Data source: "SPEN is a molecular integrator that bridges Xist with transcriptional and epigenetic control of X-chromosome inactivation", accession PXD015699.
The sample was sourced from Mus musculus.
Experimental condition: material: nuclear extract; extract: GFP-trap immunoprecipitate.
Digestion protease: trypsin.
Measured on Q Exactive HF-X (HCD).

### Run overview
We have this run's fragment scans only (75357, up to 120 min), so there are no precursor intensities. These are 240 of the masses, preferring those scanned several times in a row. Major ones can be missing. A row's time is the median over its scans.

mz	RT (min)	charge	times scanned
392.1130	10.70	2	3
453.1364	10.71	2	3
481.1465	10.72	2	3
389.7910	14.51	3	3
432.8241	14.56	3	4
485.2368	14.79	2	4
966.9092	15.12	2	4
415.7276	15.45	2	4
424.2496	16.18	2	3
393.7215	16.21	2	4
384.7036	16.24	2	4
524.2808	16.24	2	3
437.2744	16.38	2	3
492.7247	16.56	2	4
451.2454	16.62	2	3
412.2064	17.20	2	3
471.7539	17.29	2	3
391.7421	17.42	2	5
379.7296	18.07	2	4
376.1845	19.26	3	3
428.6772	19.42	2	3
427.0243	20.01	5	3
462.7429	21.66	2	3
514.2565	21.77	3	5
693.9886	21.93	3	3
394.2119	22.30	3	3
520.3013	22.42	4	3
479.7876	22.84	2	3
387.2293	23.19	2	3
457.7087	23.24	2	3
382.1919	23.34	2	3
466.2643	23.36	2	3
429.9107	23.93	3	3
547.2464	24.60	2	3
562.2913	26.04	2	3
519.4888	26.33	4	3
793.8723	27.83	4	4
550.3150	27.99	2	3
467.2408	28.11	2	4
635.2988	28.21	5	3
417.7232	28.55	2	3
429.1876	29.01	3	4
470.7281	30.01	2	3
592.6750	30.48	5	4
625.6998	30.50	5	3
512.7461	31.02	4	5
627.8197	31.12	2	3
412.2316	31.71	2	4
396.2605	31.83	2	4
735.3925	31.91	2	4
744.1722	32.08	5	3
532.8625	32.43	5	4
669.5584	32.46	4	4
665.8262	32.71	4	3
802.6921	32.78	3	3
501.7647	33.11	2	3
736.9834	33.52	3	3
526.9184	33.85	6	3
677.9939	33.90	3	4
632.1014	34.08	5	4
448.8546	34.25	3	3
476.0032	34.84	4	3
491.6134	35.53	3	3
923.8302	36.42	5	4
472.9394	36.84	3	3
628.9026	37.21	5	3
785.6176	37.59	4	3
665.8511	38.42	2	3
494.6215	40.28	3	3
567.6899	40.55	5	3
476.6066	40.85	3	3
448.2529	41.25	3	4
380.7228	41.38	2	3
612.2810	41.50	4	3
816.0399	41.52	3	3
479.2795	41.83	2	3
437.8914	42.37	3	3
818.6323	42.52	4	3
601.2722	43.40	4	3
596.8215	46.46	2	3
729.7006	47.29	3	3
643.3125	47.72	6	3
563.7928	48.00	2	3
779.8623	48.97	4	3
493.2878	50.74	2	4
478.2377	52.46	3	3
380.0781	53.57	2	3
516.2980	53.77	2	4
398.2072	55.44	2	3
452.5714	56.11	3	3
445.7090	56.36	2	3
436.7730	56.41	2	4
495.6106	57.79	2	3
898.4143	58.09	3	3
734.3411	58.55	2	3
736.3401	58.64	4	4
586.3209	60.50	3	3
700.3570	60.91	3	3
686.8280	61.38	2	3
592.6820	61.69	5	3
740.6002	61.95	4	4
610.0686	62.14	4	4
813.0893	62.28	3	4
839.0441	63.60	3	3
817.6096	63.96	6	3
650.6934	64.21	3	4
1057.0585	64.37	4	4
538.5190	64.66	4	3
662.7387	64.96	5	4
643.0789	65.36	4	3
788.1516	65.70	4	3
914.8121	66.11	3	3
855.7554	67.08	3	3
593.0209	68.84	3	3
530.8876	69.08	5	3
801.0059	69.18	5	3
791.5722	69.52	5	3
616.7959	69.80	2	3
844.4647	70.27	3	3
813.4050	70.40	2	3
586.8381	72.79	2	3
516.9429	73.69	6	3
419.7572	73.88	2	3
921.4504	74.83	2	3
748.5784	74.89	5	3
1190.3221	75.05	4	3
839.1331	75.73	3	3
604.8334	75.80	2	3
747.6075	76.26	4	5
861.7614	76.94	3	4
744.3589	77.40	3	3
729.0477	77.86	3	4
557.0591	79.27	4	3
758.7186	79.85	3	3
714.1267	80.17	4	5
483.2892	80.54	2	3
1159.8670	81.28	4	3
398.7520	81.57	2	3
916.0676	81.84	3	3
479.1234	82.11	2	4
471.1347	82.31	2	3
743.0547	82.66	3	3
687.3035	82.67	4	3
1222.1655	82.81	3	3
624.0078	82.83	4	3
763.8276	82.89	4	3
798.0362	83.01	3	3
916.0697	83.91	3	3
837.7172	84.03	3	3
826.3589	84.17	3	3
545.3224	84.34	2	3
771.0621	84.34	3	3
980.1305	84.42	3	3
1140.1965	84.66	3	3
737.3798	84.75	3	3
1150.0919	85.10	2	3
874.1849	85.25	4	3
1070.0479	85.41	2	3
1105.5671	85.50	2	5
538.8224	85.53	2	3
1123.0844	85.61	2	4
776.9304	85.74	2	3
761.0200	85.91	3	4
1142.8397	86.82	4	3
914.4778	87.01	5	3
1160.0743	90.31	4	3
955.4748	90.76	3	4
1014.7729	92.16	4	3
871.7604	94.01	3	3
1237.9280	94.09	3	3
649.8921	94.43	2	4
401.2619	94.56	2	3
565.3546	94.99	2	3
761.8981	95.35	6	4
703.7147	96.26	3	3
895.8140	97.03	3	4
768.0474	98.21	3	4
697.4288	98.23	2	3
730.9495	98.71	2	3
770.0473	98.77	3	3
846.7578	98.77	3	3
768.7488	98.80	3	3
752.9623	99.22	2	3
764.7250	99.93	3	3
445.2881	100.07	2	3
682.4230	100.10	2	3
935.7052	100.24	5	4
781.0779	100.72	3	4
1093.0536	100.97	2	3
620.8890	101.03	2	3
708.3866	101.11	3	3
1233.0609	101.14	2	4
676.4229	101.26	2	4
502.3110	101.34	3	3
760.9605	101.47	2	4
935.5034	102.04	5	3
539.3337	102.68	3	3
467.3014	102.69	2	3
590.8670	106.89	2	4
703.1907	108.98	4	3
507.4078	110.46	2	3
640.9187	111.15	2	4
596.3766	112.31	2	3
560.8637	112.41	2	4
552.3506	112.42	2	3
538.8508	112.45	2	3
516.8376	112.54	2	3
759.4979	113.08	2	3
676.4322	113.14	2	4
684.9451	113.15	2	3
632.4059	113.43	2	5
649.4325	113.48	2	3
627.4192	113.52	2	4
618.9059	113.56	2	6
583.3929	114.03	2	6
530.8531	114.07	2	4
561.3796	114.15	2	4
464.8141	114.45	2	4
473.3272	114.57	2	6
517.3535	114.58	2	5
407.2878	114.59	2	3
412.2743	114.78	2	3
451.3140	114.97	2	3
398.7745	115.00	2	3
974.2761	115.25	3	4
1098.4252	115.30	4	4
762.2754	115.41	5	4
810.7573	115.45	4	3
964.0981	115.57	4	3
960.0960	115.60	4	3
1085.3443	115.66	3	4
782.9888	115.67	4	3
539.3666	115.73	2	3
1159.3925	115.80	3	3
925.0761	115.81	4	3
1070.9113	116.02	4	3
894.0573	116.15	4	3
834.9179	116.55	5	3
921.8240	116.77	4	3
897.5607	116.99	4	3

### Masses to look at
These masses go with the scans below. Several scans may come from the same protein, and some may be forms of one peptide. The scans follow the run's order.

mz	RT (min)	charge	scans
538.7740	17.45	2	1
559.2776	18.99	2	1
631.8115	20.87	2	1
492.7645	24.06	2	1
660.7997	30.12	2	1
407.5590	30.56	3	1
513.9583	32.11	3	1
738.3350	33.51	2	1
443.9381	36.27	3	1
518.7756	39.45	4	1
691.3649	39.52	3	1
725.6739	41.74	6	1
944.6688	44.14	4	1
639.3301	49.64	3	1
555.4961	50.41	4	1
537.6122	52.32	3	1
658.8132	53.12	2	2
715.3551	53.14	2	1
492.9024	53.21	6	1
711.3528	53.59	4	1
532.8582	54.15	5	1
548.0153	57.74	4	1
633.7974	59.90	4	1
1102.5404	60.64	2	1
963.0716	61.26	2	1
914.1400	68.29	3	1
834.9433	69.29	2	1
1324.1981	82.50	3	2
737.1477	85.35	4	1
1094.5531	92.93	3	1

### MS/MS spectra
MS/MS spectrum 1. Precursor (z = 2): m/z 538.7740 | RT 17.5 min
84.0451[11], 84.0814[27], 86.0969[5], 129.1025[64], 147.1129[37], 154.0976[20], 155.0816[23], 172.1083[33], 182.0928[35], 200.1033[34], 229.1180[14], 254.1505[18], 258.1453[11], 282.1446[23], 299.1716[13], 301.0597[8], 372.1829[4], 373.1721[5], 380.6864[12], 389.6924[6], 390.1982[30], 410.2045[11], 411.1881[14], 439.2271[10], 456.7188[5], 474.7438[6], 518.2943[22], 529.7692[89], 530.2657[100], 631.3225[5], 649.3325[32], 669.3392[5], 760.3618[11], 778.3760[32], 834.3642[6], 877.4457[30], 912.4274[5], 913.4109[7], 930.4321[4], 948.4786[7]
Match: QAVEMKNEK (confident)
From: Heterogeneous ribonucleoprotein C1/C2 (Q9Z0Y3)
Fragment assignments: 84.0451 imm E-H2O; 84.0814 imm K-NH3; 129.1025 y1-H2O; 147.1129 y1; 172.1083 a2; 182.0928 b2-H2O; 200.1033 b2; 229.1180 VE internal; 258.1453 y2-H2O; 282.1446 b3-NH3; 299.1716 b3; 373.1721 y3-NH3; 380.6864 y6-H2O++; 389.6924 y6++; 390.1982 y3; 410.2045 b4-H2O; 411.1881 b4-NH3; 439.2271 y7++; 456.7188 b8-H2O++; 474.7438 y8++; 518.2943 y4; 529.7692 prec-H2O++; 530.2657 prec-NH3++; 631.3225 y5-H2O; 649.3325 y5; 669.3392 b6-H2O; 760.3618 y6-H2O; 778.3760 y6; 877.4457 y7; 912.4274 b8-H2O; 913.4109 b8-NH3; 930.4321 b8; 948.4786 y8

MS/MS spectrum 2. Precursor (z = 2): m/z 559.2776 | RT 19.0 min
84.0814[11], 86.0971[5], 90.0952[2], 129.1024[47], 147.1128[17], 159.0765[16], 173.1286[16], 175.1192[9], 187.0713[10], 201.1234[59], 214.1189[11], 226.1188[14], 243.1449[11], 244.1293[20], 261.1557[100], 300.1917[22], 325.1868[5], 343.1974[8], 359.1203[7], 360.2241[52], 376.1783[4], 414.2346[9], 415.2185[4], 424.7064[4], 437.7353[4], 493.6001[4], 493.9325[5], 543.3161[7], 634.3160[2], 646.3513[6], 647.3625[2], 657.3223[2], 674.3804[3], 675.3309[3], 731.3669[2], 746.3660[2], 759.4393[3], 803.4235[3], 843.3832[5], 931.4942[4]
Match: DAGDLAKGDQK (probable)
From: Exosome RNA helicase MTR4 (Mtrex, Q9CZU3)
Fragment assignments: 84.0814 imm K-NH3; 86.0971 imm L/I; 129.1024 y1-H2O; 147.1128 y1; 159.0765 a2; 187.0713 b2; 359.1203 b4; 437.7353 y8++; 646.3513 y6; 759.4393 y7; 843.3832 b9

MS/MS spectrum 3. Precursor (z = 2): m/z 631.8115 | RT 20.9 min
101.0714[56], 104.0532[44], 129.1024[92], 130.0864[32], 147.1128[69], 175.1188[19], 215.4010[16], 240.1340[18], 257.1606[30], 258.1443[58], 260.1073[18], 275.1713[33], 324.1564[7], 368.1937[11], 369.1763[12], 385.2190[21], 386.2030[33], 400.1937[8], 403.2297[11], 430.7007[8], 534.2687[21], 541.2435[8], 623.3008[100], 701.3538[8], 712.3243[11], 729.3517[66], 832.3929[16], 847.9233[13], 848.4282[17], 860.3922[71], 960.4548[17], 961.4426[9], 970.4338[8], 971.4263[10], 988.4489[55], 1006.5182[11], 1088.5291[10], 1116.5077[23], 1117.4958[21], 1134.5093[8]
Match: QRDSEIMQQK (confident)
From: Small EDRK-rich factor 2 (Serf2, P84102) (or a close relative)
Fragment assignments: 101.0714 a1; 104.0532 imm M; 129.1024 y1-H2O; 130.0864 y1-NH3; 147.1128 y1; 257.1606 y2-H2O; 258.1443 y2-NH3; 260.1073 MQ internal; 275.1713 y2; 385.2190 y3-H2O; 386.2030 y3-NH3; 400.1937 b3; 403.2297 y3; 430.7007 b7++; 534.2687 y4; 623.3008 prec-NH3++; 701.3538 a6; 712.3243 b6-NH3; 729.3517 b6; 832.3929 a7; 860.3922 b7; 960.4548 a8; 970.4338 b8-H2O; 971.4263 b8-NH3; 988.4489 b8; 1116.5077 b9

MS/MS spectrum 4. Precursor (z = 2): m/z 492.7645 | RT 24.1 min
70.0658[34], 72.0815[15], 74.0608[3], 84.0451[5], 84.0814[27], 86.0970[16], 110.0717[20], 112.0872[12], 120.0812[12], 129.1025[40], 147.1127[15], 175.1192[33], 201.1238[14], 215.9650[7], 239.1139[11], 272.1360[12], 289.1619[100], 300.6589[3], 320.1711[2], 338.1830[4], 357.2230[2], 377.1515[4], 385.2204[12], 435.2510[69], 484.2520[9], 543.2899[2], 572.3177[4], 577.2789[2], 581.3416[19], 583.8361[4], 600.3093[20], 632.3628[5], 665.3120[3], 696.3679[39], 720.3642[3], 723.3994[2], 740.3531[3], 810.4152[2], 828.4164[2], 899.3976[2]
Match: DLRPVDNR (probable)
From: Exosome RNA helicase MTR4 (Mtrex, Q9CZU3)
Fragment assignments: 70.0658 imm P; 72.0815 imm V; 86.0970 imm L/I; 112.0872 imm R-NH3; 175.1192 y1; 201.1238 a2; 272.1360 y2-NH3; 289.1619 y2; 300.6589 y5++; 357.2230 a3; 385.2204 b3; 435.2510 y7++; 484.2520 prec-NH3++; 581.3416 b5; 600.3093 y5; 696.3679 b6; 810.4152 b7

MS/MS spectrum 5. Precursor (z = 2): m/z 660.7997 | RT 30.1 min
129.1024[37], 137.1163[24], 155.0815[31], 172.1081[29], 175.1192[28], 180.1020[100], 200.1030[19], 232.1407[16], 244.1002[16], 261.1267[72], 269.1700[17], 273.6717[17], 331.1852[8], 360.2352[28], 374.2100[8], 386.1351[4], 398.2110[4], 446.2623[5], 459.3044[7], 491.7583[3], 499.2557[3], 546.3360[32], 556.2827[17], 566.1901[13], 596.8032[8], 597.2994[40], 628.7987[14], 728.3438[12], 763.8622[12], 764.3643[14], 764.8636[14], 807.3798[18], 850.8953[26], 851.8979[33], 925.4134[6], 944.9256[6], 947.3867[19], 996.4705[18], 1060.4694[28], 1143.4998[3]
Match: none found

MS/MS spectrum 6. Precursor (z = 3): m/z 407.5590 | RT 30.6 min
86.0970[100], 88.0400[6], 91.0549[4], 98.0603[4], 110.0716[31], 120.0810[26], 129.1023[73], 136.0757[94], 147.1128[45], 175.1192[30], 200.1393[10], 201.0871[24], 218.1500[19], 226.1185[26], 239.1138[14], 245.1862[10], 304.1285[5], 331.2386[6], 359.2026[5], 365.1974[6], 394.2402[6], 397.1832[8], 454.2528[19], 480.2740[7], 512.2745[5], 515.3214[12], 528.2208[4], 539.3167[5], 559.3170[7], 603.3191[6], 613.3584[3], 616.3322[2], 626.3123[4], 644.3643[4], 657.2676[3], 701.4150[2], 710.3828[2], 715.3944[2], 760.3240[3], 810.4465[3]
Match: AELPGTHPLASK (likely)
From: Uridine 5'-monophosphate synthase (Umps, P13439), if the peptide is right
Fragment assignments: 86.0970 imm L/I; 110.0716 imm H; 129.1023 y1-H2O; 147.1128 y1; 201.0871 b2; 454.2528 y9++; 515.3214 y5; 810.4465 y8

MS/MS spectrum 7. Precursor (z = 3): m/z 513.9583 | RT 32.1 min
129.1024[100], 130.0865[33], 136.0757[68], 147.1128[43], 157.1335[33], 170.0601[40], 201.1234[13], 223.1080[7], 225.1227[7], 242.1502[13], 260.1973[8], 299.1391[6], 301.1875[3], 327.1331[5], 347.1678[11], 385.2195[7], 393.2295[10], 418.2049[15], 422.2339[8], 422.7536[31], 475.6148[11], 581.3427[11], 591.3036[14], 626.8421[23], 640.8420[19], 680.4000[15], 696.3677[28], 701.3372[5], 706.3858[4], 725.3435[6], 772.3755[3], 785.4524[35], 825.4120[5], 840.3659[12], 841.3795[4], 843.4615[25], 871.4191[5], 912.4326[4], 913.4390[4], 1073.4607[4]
Against scan 4, the neutral mass is about 555.34 Da heavier. Recurring here: scan 4's b3, b5 and b6.
Match: DLRPVDNRQSVLK (confident)
From: Exosome RNA helicase MTR4 (Mtrex, Q9CZU3)
Fragment assignments: 129.1024 y1-H2O; 130.0865 y1-NH3; 147.1128 y1; 201.1234 a2; 260.1973 y2; 385.2195 b3; 422.7536 y7++; 475.6148 y12+++; 581.3427 b5; 591.3036 b10++; 640.8420 b11++; 696.3677 b6

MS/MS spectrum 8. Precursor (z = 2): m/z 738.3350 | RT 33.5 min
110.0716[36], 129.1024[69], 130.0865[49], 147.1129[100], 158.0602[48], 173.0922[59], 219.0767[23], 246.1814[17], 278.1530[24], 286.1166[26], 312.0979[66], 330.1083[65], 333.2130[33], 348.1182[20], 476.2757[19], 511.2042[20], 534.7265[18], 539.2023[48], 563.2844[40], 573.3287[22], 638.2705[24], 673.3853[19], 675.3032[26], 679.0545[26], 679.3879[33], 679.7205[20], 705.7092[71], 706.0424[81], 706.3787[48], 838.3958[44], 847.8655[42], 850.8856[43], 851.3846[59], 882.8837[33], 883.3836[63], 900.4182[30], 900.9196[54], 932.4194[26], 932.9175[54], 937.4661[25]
Match: [Acetyl]-MNNHVSSTPSTMK (probable)
From: Fatty acid CoA ligase Acsl3 (Acsl3, Q9CZW4)
Fragment assignments: 110.0716 imm H; 129.1024 y1-H2O; 130.0865 y1-NH3; 147.1129 y1; 278.1530 y2; 511.2042 a4; 539.2023 b4; 563.2844 y5; 638.2705 b5; 838.3958 y8; 937.4661 y9

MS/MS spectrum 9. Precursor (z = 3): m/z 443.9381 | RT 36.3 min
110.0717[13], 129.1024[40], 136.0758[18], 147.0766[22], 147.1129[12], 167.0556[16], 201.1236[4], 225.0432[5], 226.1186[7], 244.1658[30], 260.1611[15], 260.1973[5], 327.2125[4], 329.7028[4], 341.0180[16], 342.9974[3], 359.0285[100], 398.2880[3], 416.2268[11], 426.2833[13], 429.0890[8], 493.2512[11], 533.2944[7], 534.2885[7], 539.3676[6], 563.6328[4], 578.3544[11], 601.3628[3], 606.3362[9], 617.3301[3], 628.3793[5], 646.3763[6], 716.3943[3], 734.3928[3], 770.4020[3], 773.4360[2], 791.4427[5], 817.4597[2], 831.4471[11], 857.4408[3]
Match: GRLVLYDRPLK (confident)
From: RNA-binding protein 15 (Rbm15, Q0VBL3)
Fragment assignments: 129.1024 y1-H2O; 136.0758 imm Y; 147.1129 y1; 260.1973 y2; 327.2125 b3; 398.2880 a4; 426.2833 b4; 539.3676 b5; 628.3793 y5; 773.4360 y6-H2O; 791.4427 y6; 817.4597 b7

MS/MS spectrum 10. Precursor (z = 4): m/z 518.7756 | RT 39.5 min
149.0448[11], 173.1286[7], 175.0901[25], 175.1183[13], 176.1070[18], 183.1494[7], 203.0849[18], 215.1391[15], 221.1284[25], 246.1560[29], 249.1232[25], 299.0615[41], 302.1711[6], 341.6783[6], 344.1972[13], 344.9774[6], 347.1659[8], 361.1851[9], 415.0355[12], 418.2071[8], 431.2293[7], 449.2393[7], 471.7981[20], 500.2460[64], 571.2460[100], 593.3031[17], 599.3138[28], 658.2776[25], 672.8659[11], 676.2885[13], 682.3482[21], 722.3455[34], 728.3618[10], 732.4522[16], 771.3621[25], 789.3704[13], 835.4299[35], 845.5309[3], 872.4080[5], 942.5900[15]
Match: RDLDVEGTDEPIFGKKPR (probable)
From: Exosome RNA helicase MTR4 (Mtrex, Q9CZU3)
Fragment assignments: 175.1183 y1; 471.7981 y8++; 500.2460 b4; 599.3138 b5; 672.8659 y12++; 728.3618 b6; 732.4522 y6; 835.4299 y15-H2O++; 845.5309 y7; 942.5900 y8

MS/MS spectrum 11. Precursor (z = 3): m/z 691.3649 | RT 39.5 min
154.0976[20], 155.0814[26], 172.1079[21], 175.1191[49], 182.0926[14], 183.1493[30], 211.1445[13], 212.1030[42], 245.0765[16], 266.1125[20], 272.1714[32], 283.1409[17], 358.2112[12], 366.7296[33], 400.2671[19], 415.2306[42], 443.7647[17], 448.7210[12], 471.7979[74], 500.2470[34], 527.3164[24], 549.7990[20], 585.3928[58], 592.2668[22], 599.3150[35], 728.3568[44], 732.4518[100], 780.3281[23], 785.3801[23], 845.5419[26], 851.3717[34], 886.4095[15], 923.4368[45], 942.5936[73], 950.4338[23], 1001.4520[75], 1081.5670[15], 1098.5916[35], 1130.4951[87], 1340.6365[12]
The same neutral mass as scan 10, at another charge and at about the same time. Recurring here: scan 10's b4, b5, b6, y1, y6, y7, y8 and y8++.
Match: RDLDVEGTDEPIFGKKPR (confident)
From: Exosome RNA helicase MTR4 (Mtrex, Q9CZU3)
Fragment assignments: 175.1191 y1; 183.1493 PI-CO internal; 211.1445 PI internal; 245.0765 DE internal; 272.1714 y2; 358.2112 PIF internal; 366.7296 y6++; 400.2671 y3; 471.7979 y8++; 500.2470 b4; 527.3164 y9-H2O++; 599.3150 b5; 728.3568 b6; 732.4518 y6; 785.3801 b7; 845.5419 y7; 942.5936 y8; 1001.4520 b9; 1130.4951 b10; 1340.6365 b12

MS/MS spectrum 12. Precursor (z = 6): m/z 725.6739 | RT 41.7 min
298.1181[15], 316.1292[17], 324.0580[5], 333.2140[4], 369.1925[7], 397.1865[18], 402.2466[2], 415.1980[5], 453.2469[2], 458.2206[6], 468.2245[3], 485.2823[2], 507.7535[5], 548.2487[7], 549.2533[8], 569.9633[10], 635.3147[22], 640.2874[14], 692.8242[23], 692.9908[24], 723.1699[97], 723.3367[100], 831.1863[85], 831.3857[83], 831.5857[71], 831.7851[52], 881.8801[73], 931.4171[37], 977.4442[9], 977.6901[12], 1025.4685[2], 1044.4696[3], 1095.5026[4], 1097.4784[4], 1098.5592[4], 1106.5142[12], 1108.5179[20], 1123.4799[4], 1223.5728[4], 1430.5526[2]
Match: unknown

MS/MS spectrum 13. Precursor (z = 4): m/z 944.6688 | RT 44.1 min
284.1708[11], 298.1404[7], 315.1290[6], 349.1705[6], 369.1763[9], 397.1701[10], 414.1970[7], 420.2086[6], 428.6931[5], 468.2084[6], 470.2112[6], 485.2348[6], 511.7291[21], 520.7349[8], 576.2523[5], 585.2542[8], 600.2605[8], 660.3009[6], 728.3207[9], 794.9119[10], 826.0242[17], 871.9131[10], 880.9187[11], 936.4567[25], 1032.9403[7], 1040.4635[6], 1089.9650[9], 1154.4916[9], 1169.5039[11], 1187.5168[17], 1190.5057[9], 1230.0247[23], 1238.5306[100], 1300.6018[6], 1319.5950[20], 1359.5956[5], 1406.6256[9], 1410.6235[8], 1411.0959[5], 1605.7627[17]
Match: QADVADQQTTELPAENGETENQSPASEEEKEAKSD (probable)
From: Non-histone chromosomal protein HMG-14 (Hmgn1, P18608)
Fragment assignments: 298.1404 PAE internal; 315.1290 b3; 349.1705 y3; 397.1701 b4-NH3; 414.1970 b4; 420.2086 y4; 468.2084 b5-NH3; 485.2348 b5; 576.2523 y10++; 600.2605 b6; 660.3009 y12++; 728.3207 b7; 826.0242 y23+++; 1032.9403 y19++; 1040.4635 b10-H2O; 1089.9650 y20++; 1154.4916 y21++; 1169.5039 b11-H2O; 1187.5168 b11; 1230.0247 y23-NH3++; 1238.5306 y23++; 1300.6018 b12; 1319.5950 y12; 1359.5956 y25++; 1406.6256 y13

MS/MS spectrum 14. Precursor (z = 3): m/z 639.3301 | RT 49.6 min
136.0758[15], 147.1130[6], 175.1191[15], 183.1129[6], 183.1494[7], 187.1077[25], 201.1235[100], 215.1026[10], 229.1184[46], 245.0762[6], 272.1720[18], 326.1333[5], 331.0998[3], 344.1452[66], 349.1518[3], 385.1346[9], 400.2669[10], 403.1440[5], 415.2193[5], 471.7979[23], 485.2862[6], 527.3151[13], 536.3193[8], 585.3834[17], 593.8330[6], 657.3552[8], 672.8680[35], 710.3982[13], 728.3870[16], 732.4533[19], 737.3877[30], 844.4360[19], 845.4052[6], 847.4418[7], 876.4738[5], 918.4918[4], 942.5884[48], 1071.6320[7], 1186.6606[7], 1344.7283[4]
Against scan 11, the neutral mass is about 156.10 Da lighter. Recurring here: scan 11's y1, y2, y3, y6, y8 and y8++. Moved by the same mass: that scan's b4 to 344.1452 (b3 here).
Match: DLDVEGTDEPIFGKKPR (confident)
From: Exosome RNA helicase MTR4 (Mtrex, Q9CZU3)
Fragment assignments: 175.1191 y1; 187.1077 DV-CO internal; 201.1235 a2; 215.1026 DV internal; 229.1184 b2; 245.0762 DE internal; 272.1720 y2; 326.1333 b3-H2O; 344.1452 b3; 400.2669 y3; 403.1440 EGTD internal; 471.7979 y8++; 527.3151 y9-H2O++; 536.3193 y9++; 585.3834 y5; 593.8330 y10++; 672.8680 y12++; 728.3870 y13-H2O++; 732.4533 y6; 737.3877 y13++; 844.4360 y15++; 942.5884 y8; 1071.6320 y9; 1186.6606 y10; 1344.7283 y12

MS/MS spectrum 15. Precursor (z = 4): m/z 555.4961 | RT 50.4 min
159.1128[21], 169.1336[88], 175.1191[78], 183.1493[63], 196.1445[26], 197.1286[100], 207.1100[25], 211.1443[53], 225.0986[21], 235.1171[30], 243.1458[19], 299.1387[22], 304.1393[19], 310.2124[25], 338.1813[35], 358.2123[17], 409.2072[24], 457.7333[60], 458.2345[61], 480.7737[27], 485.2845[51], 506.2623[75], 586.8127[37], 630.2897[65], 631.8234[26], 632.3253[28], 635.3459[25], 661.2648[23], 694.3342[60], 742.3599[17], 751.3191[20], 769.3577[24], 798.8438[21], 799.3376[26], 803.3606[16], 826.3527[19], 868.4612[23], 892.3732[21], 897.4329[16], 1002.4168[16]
Match: QIYYSDKYFDEHYEYR (probable)
From: Cyclin-dependent kinases regulatory subunit 2 (Cks2, P56390)
Fragment assignments: 175.1191 y1; 338.1813 y2; 630.2897 y4; 661.2648 y9++; 826.3527 y12++

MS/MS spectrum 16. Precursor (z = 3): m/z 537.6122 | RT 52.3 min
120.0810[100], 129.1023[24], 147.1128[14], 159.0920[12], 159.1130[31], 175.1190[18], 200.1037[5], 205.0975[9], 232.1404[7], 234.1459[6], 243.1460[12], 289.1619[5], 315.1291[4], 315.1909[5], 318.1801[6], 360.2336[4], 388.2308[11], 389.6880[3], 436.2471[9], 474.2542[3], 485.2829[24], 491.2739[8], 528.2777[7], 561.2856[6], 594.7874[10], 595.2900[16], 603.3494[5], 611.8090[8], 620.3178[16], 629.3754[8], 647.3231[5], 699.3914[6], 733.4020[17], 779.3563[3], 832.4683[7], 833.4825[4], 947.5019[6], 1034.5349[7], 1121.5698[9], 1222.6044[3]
Match: LGFATSSDVIEMKGR (confident)
From: Exosome RNA helicase MTR4 (Mtrex, Q9CZU3)
Fragment assignments: 120.0810 imm F; 175.1190 y1; 205.0975 GF internal; 232.1404 y2; 318.1801 b3; 360.2336 y3; 474.2542 y8++; 491.2739 y4; 561.2856 y10++; 611.8090 y11++; 620.3178 y5; 647.3231 y12++; 733.4020 y6; 779.3563 b8; 832.4683 y7; 947.5019 y8; 1034.5349 y9; 1121.5698 y10; 1222.6044 y11

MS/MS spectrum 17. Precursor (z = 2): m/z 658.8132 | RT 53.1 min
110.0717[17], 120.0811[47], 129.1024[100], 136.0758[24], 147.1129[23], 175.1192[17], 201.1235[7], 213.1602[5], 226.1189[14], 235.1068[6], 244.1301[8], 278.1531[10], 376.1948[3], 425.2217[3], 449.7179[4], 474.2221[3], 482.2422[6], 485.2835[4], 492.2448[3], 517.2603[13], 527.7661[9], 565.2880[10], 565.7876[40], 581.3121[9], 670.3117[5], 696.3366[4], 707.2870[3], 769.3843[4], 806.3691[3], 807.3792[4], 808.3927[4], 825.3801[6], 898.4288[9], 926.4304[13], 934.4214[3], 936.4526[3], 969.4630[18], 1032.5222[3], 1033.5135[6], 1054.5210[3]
Match: FDKTEDVGFMK (confident)
From: E3 ubiquitin-protein ligase TRIM8 (Trim8, Q99PJ2)
Fragment assignments: 120.0811 imm F; 129.1024 y1-H2O; 147.1129 y1; 235.1068 a2; 278.1531 y2; 425.2217 y3; 474.2221 DKTE internal; 482.2422 y4; 492.2448 b4; 527.7661 y9++; 581.3121 y5; 696.3366 y6; 825.3801 y7; 926.4304 y8; 1054.5210 y9

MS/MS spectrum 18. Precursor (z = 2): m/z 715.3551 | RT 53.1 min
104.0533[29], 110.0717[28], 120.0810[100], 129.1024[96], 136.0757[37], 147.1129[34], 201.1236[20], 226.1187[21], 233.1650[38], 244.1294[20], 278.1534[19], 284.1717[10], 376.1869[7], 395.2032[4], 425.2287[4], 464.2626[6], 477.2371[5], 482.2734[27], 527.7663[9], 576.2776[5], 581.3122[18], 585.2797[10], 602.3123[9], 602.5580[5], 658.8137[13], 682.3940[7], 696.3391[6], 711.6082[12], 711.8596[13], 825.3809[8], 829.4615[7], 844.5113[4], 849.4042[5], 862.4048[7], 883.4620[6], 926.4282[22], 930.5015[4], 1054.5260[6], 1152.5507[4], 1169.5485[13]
Against scan 17, this peptide measures about 113.08 Da heavier. The peaks in common include that scan's y1, y2, y5, y6, y7, y8, y9 and y9++.
Match: LFDKTEDVGFMK (confident)
From: E3 ubiquitin-protein ligase TRIM8 (Trim8, Q99PJ2)
Fragment assignments: 104.0533 imm M; 120.0810 imm F; 129.1024 y1-H2O; 147.1129 y1; 233.1650 a2; 244.1294 DK internal; 278.1534 y2; 376.1869 b3; 527.7663 y9++; 576.2776 y10-H2O++; 581.3122 y5; 585.2797 y10++; 658.8137 y11++; 696.3391 y6; 825.3809 y7; 849.4042 b7; 926.4282 y8; 1054.5260 y9; 1152.5507 b10; 1169.5485 y10

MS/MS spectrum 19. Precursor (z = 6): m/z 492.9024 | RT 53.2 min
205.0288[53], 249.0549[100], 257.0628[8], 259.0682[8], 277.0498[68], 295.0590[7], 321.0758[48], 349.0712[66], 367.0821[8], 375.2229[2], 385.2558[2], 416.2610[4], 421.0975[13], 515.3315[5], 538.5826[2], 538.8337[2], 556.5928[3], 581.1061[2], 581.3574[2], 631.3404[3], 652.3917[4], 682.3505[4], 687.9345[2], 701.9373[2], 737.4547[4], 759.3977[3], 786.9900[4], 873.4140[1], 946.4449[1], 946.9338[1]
Match: QIYYSDKYFDEHYEYRHVMLPR (possible)
From: Cyclin-dependent kinases regulatory subunit 2 (Cks2, P56390), if the peptide is right
Fragment assignments: 385.2558 y3; 682.3505 y10++; 946.4449 y14++

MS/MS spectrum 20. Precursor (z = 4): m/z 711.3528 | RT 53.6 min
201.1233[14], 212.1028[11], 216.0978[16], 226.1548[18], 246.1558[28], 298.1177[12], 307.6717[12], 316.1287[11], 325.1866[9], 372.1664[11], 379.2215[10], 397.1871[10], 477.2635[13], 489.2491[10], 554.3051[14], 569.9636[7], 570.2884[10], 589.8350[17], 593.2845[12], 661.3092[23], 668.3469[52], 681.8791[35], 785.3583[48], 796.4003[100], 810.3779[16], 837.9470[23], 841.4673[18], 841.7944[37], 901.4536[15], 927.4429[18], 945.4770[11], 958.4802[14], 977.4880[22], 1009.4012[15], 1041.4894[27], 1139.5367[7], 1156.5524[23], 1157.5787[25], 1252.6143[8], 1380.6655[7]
Match: GPGPSSRGPMTGGIQGPGPINMGAGGPQGPR (probable)
From: Cleavage stimulation factor subunit 2 tau variant (Cstf2t, Q8C7E9)
Fragment assignments: 212.1028 b3; 216.0978 TGG internal; 325.1866 PIN internal; 554.3051 y5; 668.3469 y7; 796.4003 y9; 901.4536 b20++; 927.4429 y10; 958.4802 b21++; 1041.4894 y11; 1139.5367 b13; 1252.6143 b14; 1380.6655 b15

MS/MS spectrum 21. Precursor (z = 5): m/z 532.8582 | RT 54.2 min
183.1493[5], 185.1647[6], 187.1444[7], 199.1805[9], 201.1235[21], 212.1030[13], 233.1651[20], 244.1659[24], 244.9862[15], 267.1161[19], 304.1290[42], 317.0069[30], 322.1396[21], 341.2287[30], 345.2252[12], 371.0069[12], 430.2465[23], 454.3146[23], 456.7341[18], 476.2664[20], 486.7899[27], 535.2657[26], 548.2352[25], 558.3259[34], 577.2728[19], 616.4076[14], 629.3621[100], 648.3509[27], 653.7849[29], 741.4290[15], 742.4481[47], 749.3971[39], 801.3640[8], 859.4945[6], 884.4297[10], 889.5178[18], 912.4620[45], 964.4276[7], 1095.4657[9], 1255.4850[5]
Match: MYSHPLHNDPNLETVYTLCERK (probable)
From: Exosome RNA helicase MTR4 (Mtrex, Q9CZU3)
Fragment assignments: 267.1161 a2; 456.7341 y7++; 535.2657 y4; 548.2352 b9++; 577.2728 PLHND internal; 648.3509 y5; 653.7849 b11++; 749.3971 y6; 912.4620 y7; 1095.4657 b9
Probably mixed in: SSFLASLNPK [z=2] - 244.1659 y2; 322.1396 b3; 558.3259 y5; 629.3621 y6; 742.4481 y7; 889.5178 y8

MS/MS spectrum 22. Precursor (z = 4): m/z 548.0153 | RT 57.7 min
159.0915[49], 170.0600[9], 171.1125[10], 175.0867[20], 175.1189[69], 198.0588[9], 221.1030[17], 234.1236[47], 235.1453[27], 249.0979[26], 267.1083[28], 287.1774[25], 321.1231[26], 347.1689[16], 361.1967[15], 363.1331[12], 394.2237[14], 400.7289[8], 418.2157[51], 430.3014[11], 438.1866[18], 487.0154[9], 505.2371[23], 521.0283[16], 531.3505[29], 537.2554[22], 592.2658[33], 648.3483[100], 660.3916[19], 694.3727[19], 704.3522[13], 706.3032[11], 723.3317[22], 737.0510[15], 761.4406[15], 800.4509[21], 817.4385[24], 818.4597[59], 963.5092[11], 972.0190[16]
Match: unassigned

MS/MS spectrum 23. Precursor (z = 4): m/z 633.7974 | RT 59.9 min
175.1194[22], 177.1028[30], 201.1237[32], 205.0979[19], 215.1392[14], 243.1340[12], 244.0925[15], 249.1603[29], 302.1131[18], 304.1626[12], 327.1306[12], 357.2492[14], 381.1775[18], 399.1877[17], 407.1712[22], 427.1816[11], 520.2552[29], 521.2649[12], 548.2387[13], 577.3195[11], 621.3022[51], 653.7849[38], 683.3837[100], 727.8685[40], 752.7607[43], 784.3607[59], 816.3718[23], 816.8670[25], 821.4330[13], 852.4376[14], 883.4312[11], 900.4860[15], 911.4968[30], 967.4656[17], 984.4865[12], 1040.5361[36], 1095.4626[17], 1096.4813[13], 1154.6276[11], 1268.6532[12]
Relative to scan 21, the neutral mass is about 128.09 Da lighter. The peaks in common include scan 21's b9, b9++ and b11++. Moved by the same mass: scan 21's y4 to 407.1712 (y3 here), y5 to 520.2552 (y4 here), y6 to 621.3022 (y5 here), y7 to 784.3607 (y6 here).
Match: MYSHPLHNDPNLETVYTLCER (confident)
From: Exosome RNA helicase MTR4 (Mtrex, Q9CZU3)
Fragment assignments: 175.1194 y1; 304.1626 y2; 327.1306 NDP internal; 407.1712 y3; 520.2552 y4; 548.2387 b9++; 621.3022 y5; 653.7849 b11++; 784.3607 y6; 816.3718 b14-H2O++; 816.8670 b14-NH3++; 883.4312 y7; 967.4656 y8-NH3; 984.4865 y8; 1095.4626 b9
Probably mixed in: QDTVWDIEEVPRPEGK [z=3] - 244.0925 b2; 683.3837 y6; 911.4968 y8; 1040.5361 y9; 1268.6532 y11

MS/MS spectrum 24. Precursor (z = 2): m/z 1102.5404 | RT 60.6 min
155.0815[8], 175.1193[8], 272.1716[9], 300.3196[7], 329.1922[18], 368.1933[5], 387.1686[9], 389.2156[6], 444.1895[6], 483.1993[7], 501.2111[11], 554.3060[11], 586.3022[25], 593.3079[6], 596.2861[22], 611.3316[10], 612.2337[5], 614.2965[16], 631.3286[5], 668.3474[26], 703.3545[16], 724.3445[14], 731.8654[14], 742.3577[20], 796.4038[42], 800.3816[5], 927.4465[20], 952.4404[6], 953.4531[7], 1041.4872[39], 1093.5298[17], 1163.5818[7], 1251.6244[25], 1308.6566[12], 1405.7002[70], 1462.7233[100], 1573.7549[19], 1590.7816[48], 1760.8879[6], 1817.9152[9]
Compared with scan 20, this peptide measures about 638.32 Da lighter. Recurring here: scan 20's y5, y7, y9, y10 and y11. Moved by the same mass: that scan's b13 to 501.2111 (b6 here), b14 to 614.2965 (b7 here), b15 to 742.3577 (b8 here).
Match: GPMTGGIQGPGPINMGAGGPQGPR (confident)
From: Cleavage stimulation factor subunit 2 tau variant (Cstf2t, Q8C7E9)
Fragment assignments: 155.0815 b2; 175.1193 y1; 272.1716 y2; 329.1922 y3; 387.1686 b4; 444.1895 b5; 483.1993 b6-H2O; 501.2111 b6; 554.3060 y5; 586.3022 a7; 596.2861 b7-H2O; 611.3316 y6; 614.2965 b7; 668.3474 y7; 703.3545 y15++; 724.3445 b8-H2O; 731.8654 y16++; 742.3577 b8; 796.4038 y9; 927.4465 y10; 953.4531 b11; 1041.4872 y11; 1093.5298 prec-H2O++; 1163.5818 b13; 1251.6244 y13; 1308.6566 y14; 1405.7002 y15; 1462.7233 y16; 1573.7549 y17-NH3; 1590.7816 y17; 1760.8879 y19; 1817.9152 y20

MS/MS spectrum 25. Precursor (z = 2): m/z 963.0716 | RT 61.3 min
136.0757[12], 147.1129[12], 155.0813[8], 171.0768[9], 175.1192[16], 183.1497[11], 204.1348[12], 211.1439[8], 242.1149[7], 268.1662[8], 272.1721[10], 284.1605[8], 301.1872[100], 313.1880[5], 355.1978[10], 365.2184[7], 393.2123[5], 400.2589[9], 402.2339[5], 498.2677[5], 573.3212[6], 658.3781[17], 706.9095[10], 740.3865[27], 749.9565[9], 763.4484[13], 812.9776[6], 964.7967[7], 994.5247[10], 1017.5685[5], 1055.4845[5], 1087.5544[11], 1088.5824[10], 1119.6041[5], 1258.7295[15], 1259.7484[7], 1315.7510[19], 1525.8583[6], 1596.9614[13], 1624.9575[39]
Match: SPVAPARGPLAAGLGPLVPGK (confident)
From: Transcription factor MafG (Mafg, O54790)
Fragment assignments: 147.1129 y1; 155.0813 GP internal; 183.1497 PL-CO internal; 204.1348 y2; 211.1439 PL internal; 268.1662 PVA internal; 284.1605 b3; 301.1872 y3; 313.1880 LAAG internal; 355.1978 b4; 365.2184 PVAP internal; 400.2589 y4; 573.3212 b13++; 658.3781 b15++; 706.9095 b16++; 763.4484 b17++; 812.9776 b18++; 1258.7295 b14; 1315.7510 b15; 1596.9614 a18; 1624.9575 b18

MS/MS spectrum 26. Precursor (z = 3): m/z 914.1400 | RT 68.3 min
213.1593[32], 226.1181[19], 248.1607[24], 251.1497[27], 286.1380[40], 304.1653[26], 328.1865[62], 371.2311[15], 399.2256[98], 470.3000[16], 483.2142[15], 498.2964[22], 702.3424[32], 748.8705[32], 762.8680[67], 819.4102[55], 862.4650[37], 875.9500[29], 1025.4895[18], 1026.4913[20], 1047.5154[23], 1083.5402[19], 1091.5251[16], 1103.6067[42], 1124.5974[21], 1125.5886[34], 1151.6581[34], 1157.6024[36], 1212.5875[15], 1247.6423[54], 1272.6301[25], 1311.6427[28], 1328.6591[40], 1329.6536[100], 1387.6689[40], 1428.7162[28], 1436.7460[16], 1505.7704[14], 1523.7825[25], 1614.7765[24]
Match: STLDVADRTELADHLIQSAGAASAVTK (probable)
From: Interferon-inducible protein AIM2 (Aim2, Q91VJ1)
Fragment assignments: 248.1607 y2; 286.1380 DVA internal; 328.1865 LDV internal; 399.2256 LDVA internal; 762.8680 b14++; 819.4102 b15++; 862.4650 y10; 875.9500 b16++; 1047.5154 b20++; 1103.6067 y12; 1272.6301 b12; 1387.6689 b13

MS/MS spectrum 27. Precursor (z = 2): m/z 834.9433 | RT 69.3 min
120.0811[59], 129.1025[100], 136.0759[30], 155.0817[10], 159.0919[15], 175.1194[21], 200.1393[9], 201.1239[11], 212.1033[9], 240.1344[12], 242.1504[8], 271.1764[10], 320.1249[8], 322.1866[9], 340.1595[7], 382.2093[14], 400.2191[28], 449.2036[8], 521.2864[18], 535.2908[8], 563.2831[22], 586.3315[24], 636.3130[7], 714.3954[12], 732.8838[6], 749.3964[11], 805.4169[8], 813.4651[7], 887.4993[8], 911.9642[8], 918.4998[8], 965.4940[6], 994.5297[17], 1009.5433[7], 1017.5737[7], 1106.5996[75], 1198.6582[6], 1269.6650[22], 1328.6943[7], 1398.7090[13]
Match: AAKEYPFILDAFQR (confident)
From: Exosome RNA helicase MTR4 (Mtrex, Q9CZU3)
Fragment assignments: 120.0811 imm F; 136.0759 imm Y; 175.1194 y1; 200.1393 AK internal; 271.1764 b3; 382.2093 b4-H2O; 400.2191 b4; 521.2864 y4; 535.2908 a5; 563.2831 b5; 636.3130 y5; 749.3964 y6; 1009.5433 y8; 1106.5996 y9; 1269.6650 y10; 1398.7090 y11

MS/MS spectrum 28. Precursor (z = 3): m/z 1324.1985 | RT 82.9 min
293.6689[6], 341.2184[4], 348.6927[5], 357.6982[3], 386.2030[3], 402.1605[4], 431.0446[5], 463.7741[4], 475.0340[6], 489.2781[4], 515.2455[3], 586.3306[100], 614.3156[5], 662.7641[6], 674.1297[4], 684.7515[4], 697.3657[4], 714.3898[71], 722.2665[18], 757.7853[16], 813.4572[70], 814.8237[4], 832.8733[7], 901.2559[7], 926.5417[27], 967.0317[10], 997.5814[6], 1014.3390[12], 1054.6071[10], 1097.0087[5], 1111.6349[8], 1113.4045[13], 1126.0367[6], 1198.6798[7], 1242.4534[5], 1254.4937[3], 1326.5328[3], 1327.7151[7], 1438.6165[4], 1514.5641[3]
Match: unknown

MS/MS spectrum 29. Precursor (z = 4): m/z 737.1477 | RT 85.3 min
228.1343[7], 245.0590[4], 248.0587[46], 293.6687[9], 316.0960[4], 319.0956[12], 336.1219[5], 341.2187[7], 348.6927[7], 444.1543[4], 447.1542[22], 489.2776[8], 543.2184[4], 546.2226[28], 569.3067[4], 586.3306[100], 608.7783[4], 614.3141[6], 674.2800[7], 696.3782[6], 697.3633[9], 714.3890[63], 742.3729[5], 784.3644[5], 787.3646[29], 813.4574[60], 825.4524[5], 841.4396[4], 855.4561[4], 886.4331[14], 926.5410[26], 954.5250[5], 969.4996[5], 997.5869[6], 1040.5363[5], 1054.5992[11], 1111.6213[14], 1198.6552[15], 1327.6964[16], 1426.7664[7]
Match: no confident match

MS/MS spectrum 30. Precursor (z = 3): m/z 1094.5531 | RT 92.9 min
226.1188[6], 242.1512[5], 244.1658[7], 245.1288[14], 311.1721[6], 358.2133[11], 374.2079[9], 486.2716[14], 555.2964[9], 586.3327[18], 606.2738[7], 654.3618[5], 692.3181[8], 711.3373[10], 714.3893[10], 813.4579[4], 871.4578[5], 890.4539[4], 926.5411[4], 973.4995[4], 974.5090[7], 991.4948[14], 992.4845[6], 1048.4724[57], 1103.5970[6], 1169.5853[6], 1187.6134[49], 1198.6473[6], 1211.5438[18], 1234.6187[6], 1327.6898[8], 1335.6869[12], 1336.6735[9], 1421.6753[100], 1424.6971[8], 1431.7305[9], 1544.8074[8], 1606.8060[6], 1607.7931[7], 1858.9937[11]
Match: KMLEGPFSTPVPFLQSVPLYPCGVNSSGAEK picked at isotope +2 (probable)
From: E3 ubiquitin-protein ligase TRIM8 (Trim8, Q99PJ2)
Fragment assignments: 242.1512 LQ internal; 245.1288 PF internal; 358.2133 PFL internal; 374.2079 PLY internal; 486.2716 PFLQ internal; 606.2738 y12++; 692.3181 y7; 711.3373 y14++; 871.4578 b16-H2O++; 890.4539 b8; 973.4995 b9-H2O; 974.5090 b9-H2O iso1; 991.4948 b9; 1048.4724 y11; 1169.5853 b11-H2O; 1187.6134 b11; 1211.5438 y12; 1421.6753 y14; 1431.7305 b13; 1544.8074 b14; 1607.7931 y16; 1858.9937 b17

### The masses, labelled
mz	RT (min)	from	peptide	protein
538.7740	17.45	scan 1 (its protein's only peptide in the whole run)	QAVEMKNEK	Heterogeneous ribonucleoprotein C1/C2 (Q9Z0Y3) (rests on one peptide)
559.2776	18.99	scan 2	DAGDLAKGDQK	Mtrex
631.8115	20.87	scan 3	QRDSEIMQQK	Serf2 (or a close relative)
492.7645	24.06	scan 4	DLRPVDNR	Mtrex
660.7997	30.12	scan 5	not assigned	-
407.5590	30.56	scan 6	AELPGTHPLASK (uncertain)	Umps, if the peptide is right
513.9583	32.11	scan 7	DLRPVDNRQSVLK	Mtrex
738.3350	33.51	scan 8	[Acetyl]-MNNHVSSTPSTMK	Acsl3
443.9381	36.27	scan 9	GRLVLYDRPLK	Rbm15
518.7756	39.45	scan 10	RDLDVEGTDEPIFGKKPR	Mtrex
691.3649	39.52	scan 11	RDLDVEGTDEPIFGKKPR	Mtrex
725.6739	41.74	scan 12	not assigned	-
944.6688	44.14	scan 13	QADVADQQTTELPAENGETENQSPASEEEKEAKSD	Hmgn1
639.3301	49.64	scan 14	DLDVEGTDEPIFGKKPR	Mtrex
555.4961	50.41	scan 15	QIYYSDKYFDEHYEYR	Cks2
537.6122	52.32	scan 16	LGFATSSDVIEMKGR	Mtrex
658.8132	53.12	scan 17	FDKTEDVGFMK	Trim8
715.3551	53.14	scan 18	LFDKTEDVGFMK	Trim8
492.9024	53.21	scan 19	QIYYSDKYFDEHYEYRHVMLPR (uncertain)	Cks2, if the peptide is right
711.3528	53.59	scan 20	GPGPSSRGPMTGGIQGPGPINMGAGGPQGPR	Cstf2t
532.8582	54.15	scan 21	MYSHPLHNDPNLETVYTLCERK	Mtrex
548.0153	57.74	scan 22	not assigned	-
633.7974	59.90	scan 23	MYSHPLHNDPNLETVYTLCER	Mtrex
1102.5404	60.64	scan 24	GPMTGGIQGPGPINMGAGGPQGPR	Cstf2t
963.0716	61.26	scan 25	SPVAPARGPLAAGLGPLVPGK	Mafg
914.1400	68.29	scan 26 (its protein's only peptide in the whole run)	STLDVADRTELADHLIQSAGAASAVTK	Aim2 (rests on one peptide)
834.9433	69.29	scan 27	AAKEYPFILDAFQR	Mtrex
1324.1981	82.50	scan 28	not assigned	-
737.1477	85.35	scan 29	not assigned	-
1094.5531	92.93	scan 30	KMLEGPFSTPVPFLQSVPLYPCGVNSSGAEK picked at isotope +2	Trim8

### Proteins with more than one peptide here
- Scans 2, 4, 7, 10, 11, 14, 16, 21, 23 and 27: 9 peptides of Exosome RNA helicase MTR4 (Mtrex, Q9CZU3). These scans cover residues 62-79, 130-143, 350-360, 747-759, 802-823 and 859-873 of its 1040 residues.
- Scans 17, 18 and 30: 3 peptides of E3 ubiquitin-protein ligase TRIM8 (Trim8, Q99PJ2). These scans cover residues 289-300 and 346-376 of its 551 residues.
- Scans 20 and 24: 2 peptides of Cleavage stimulation factor subunit 2 tau variant (Cstf2t, Q8C7E9). These scans cover residues 466-496 of its 632 residues.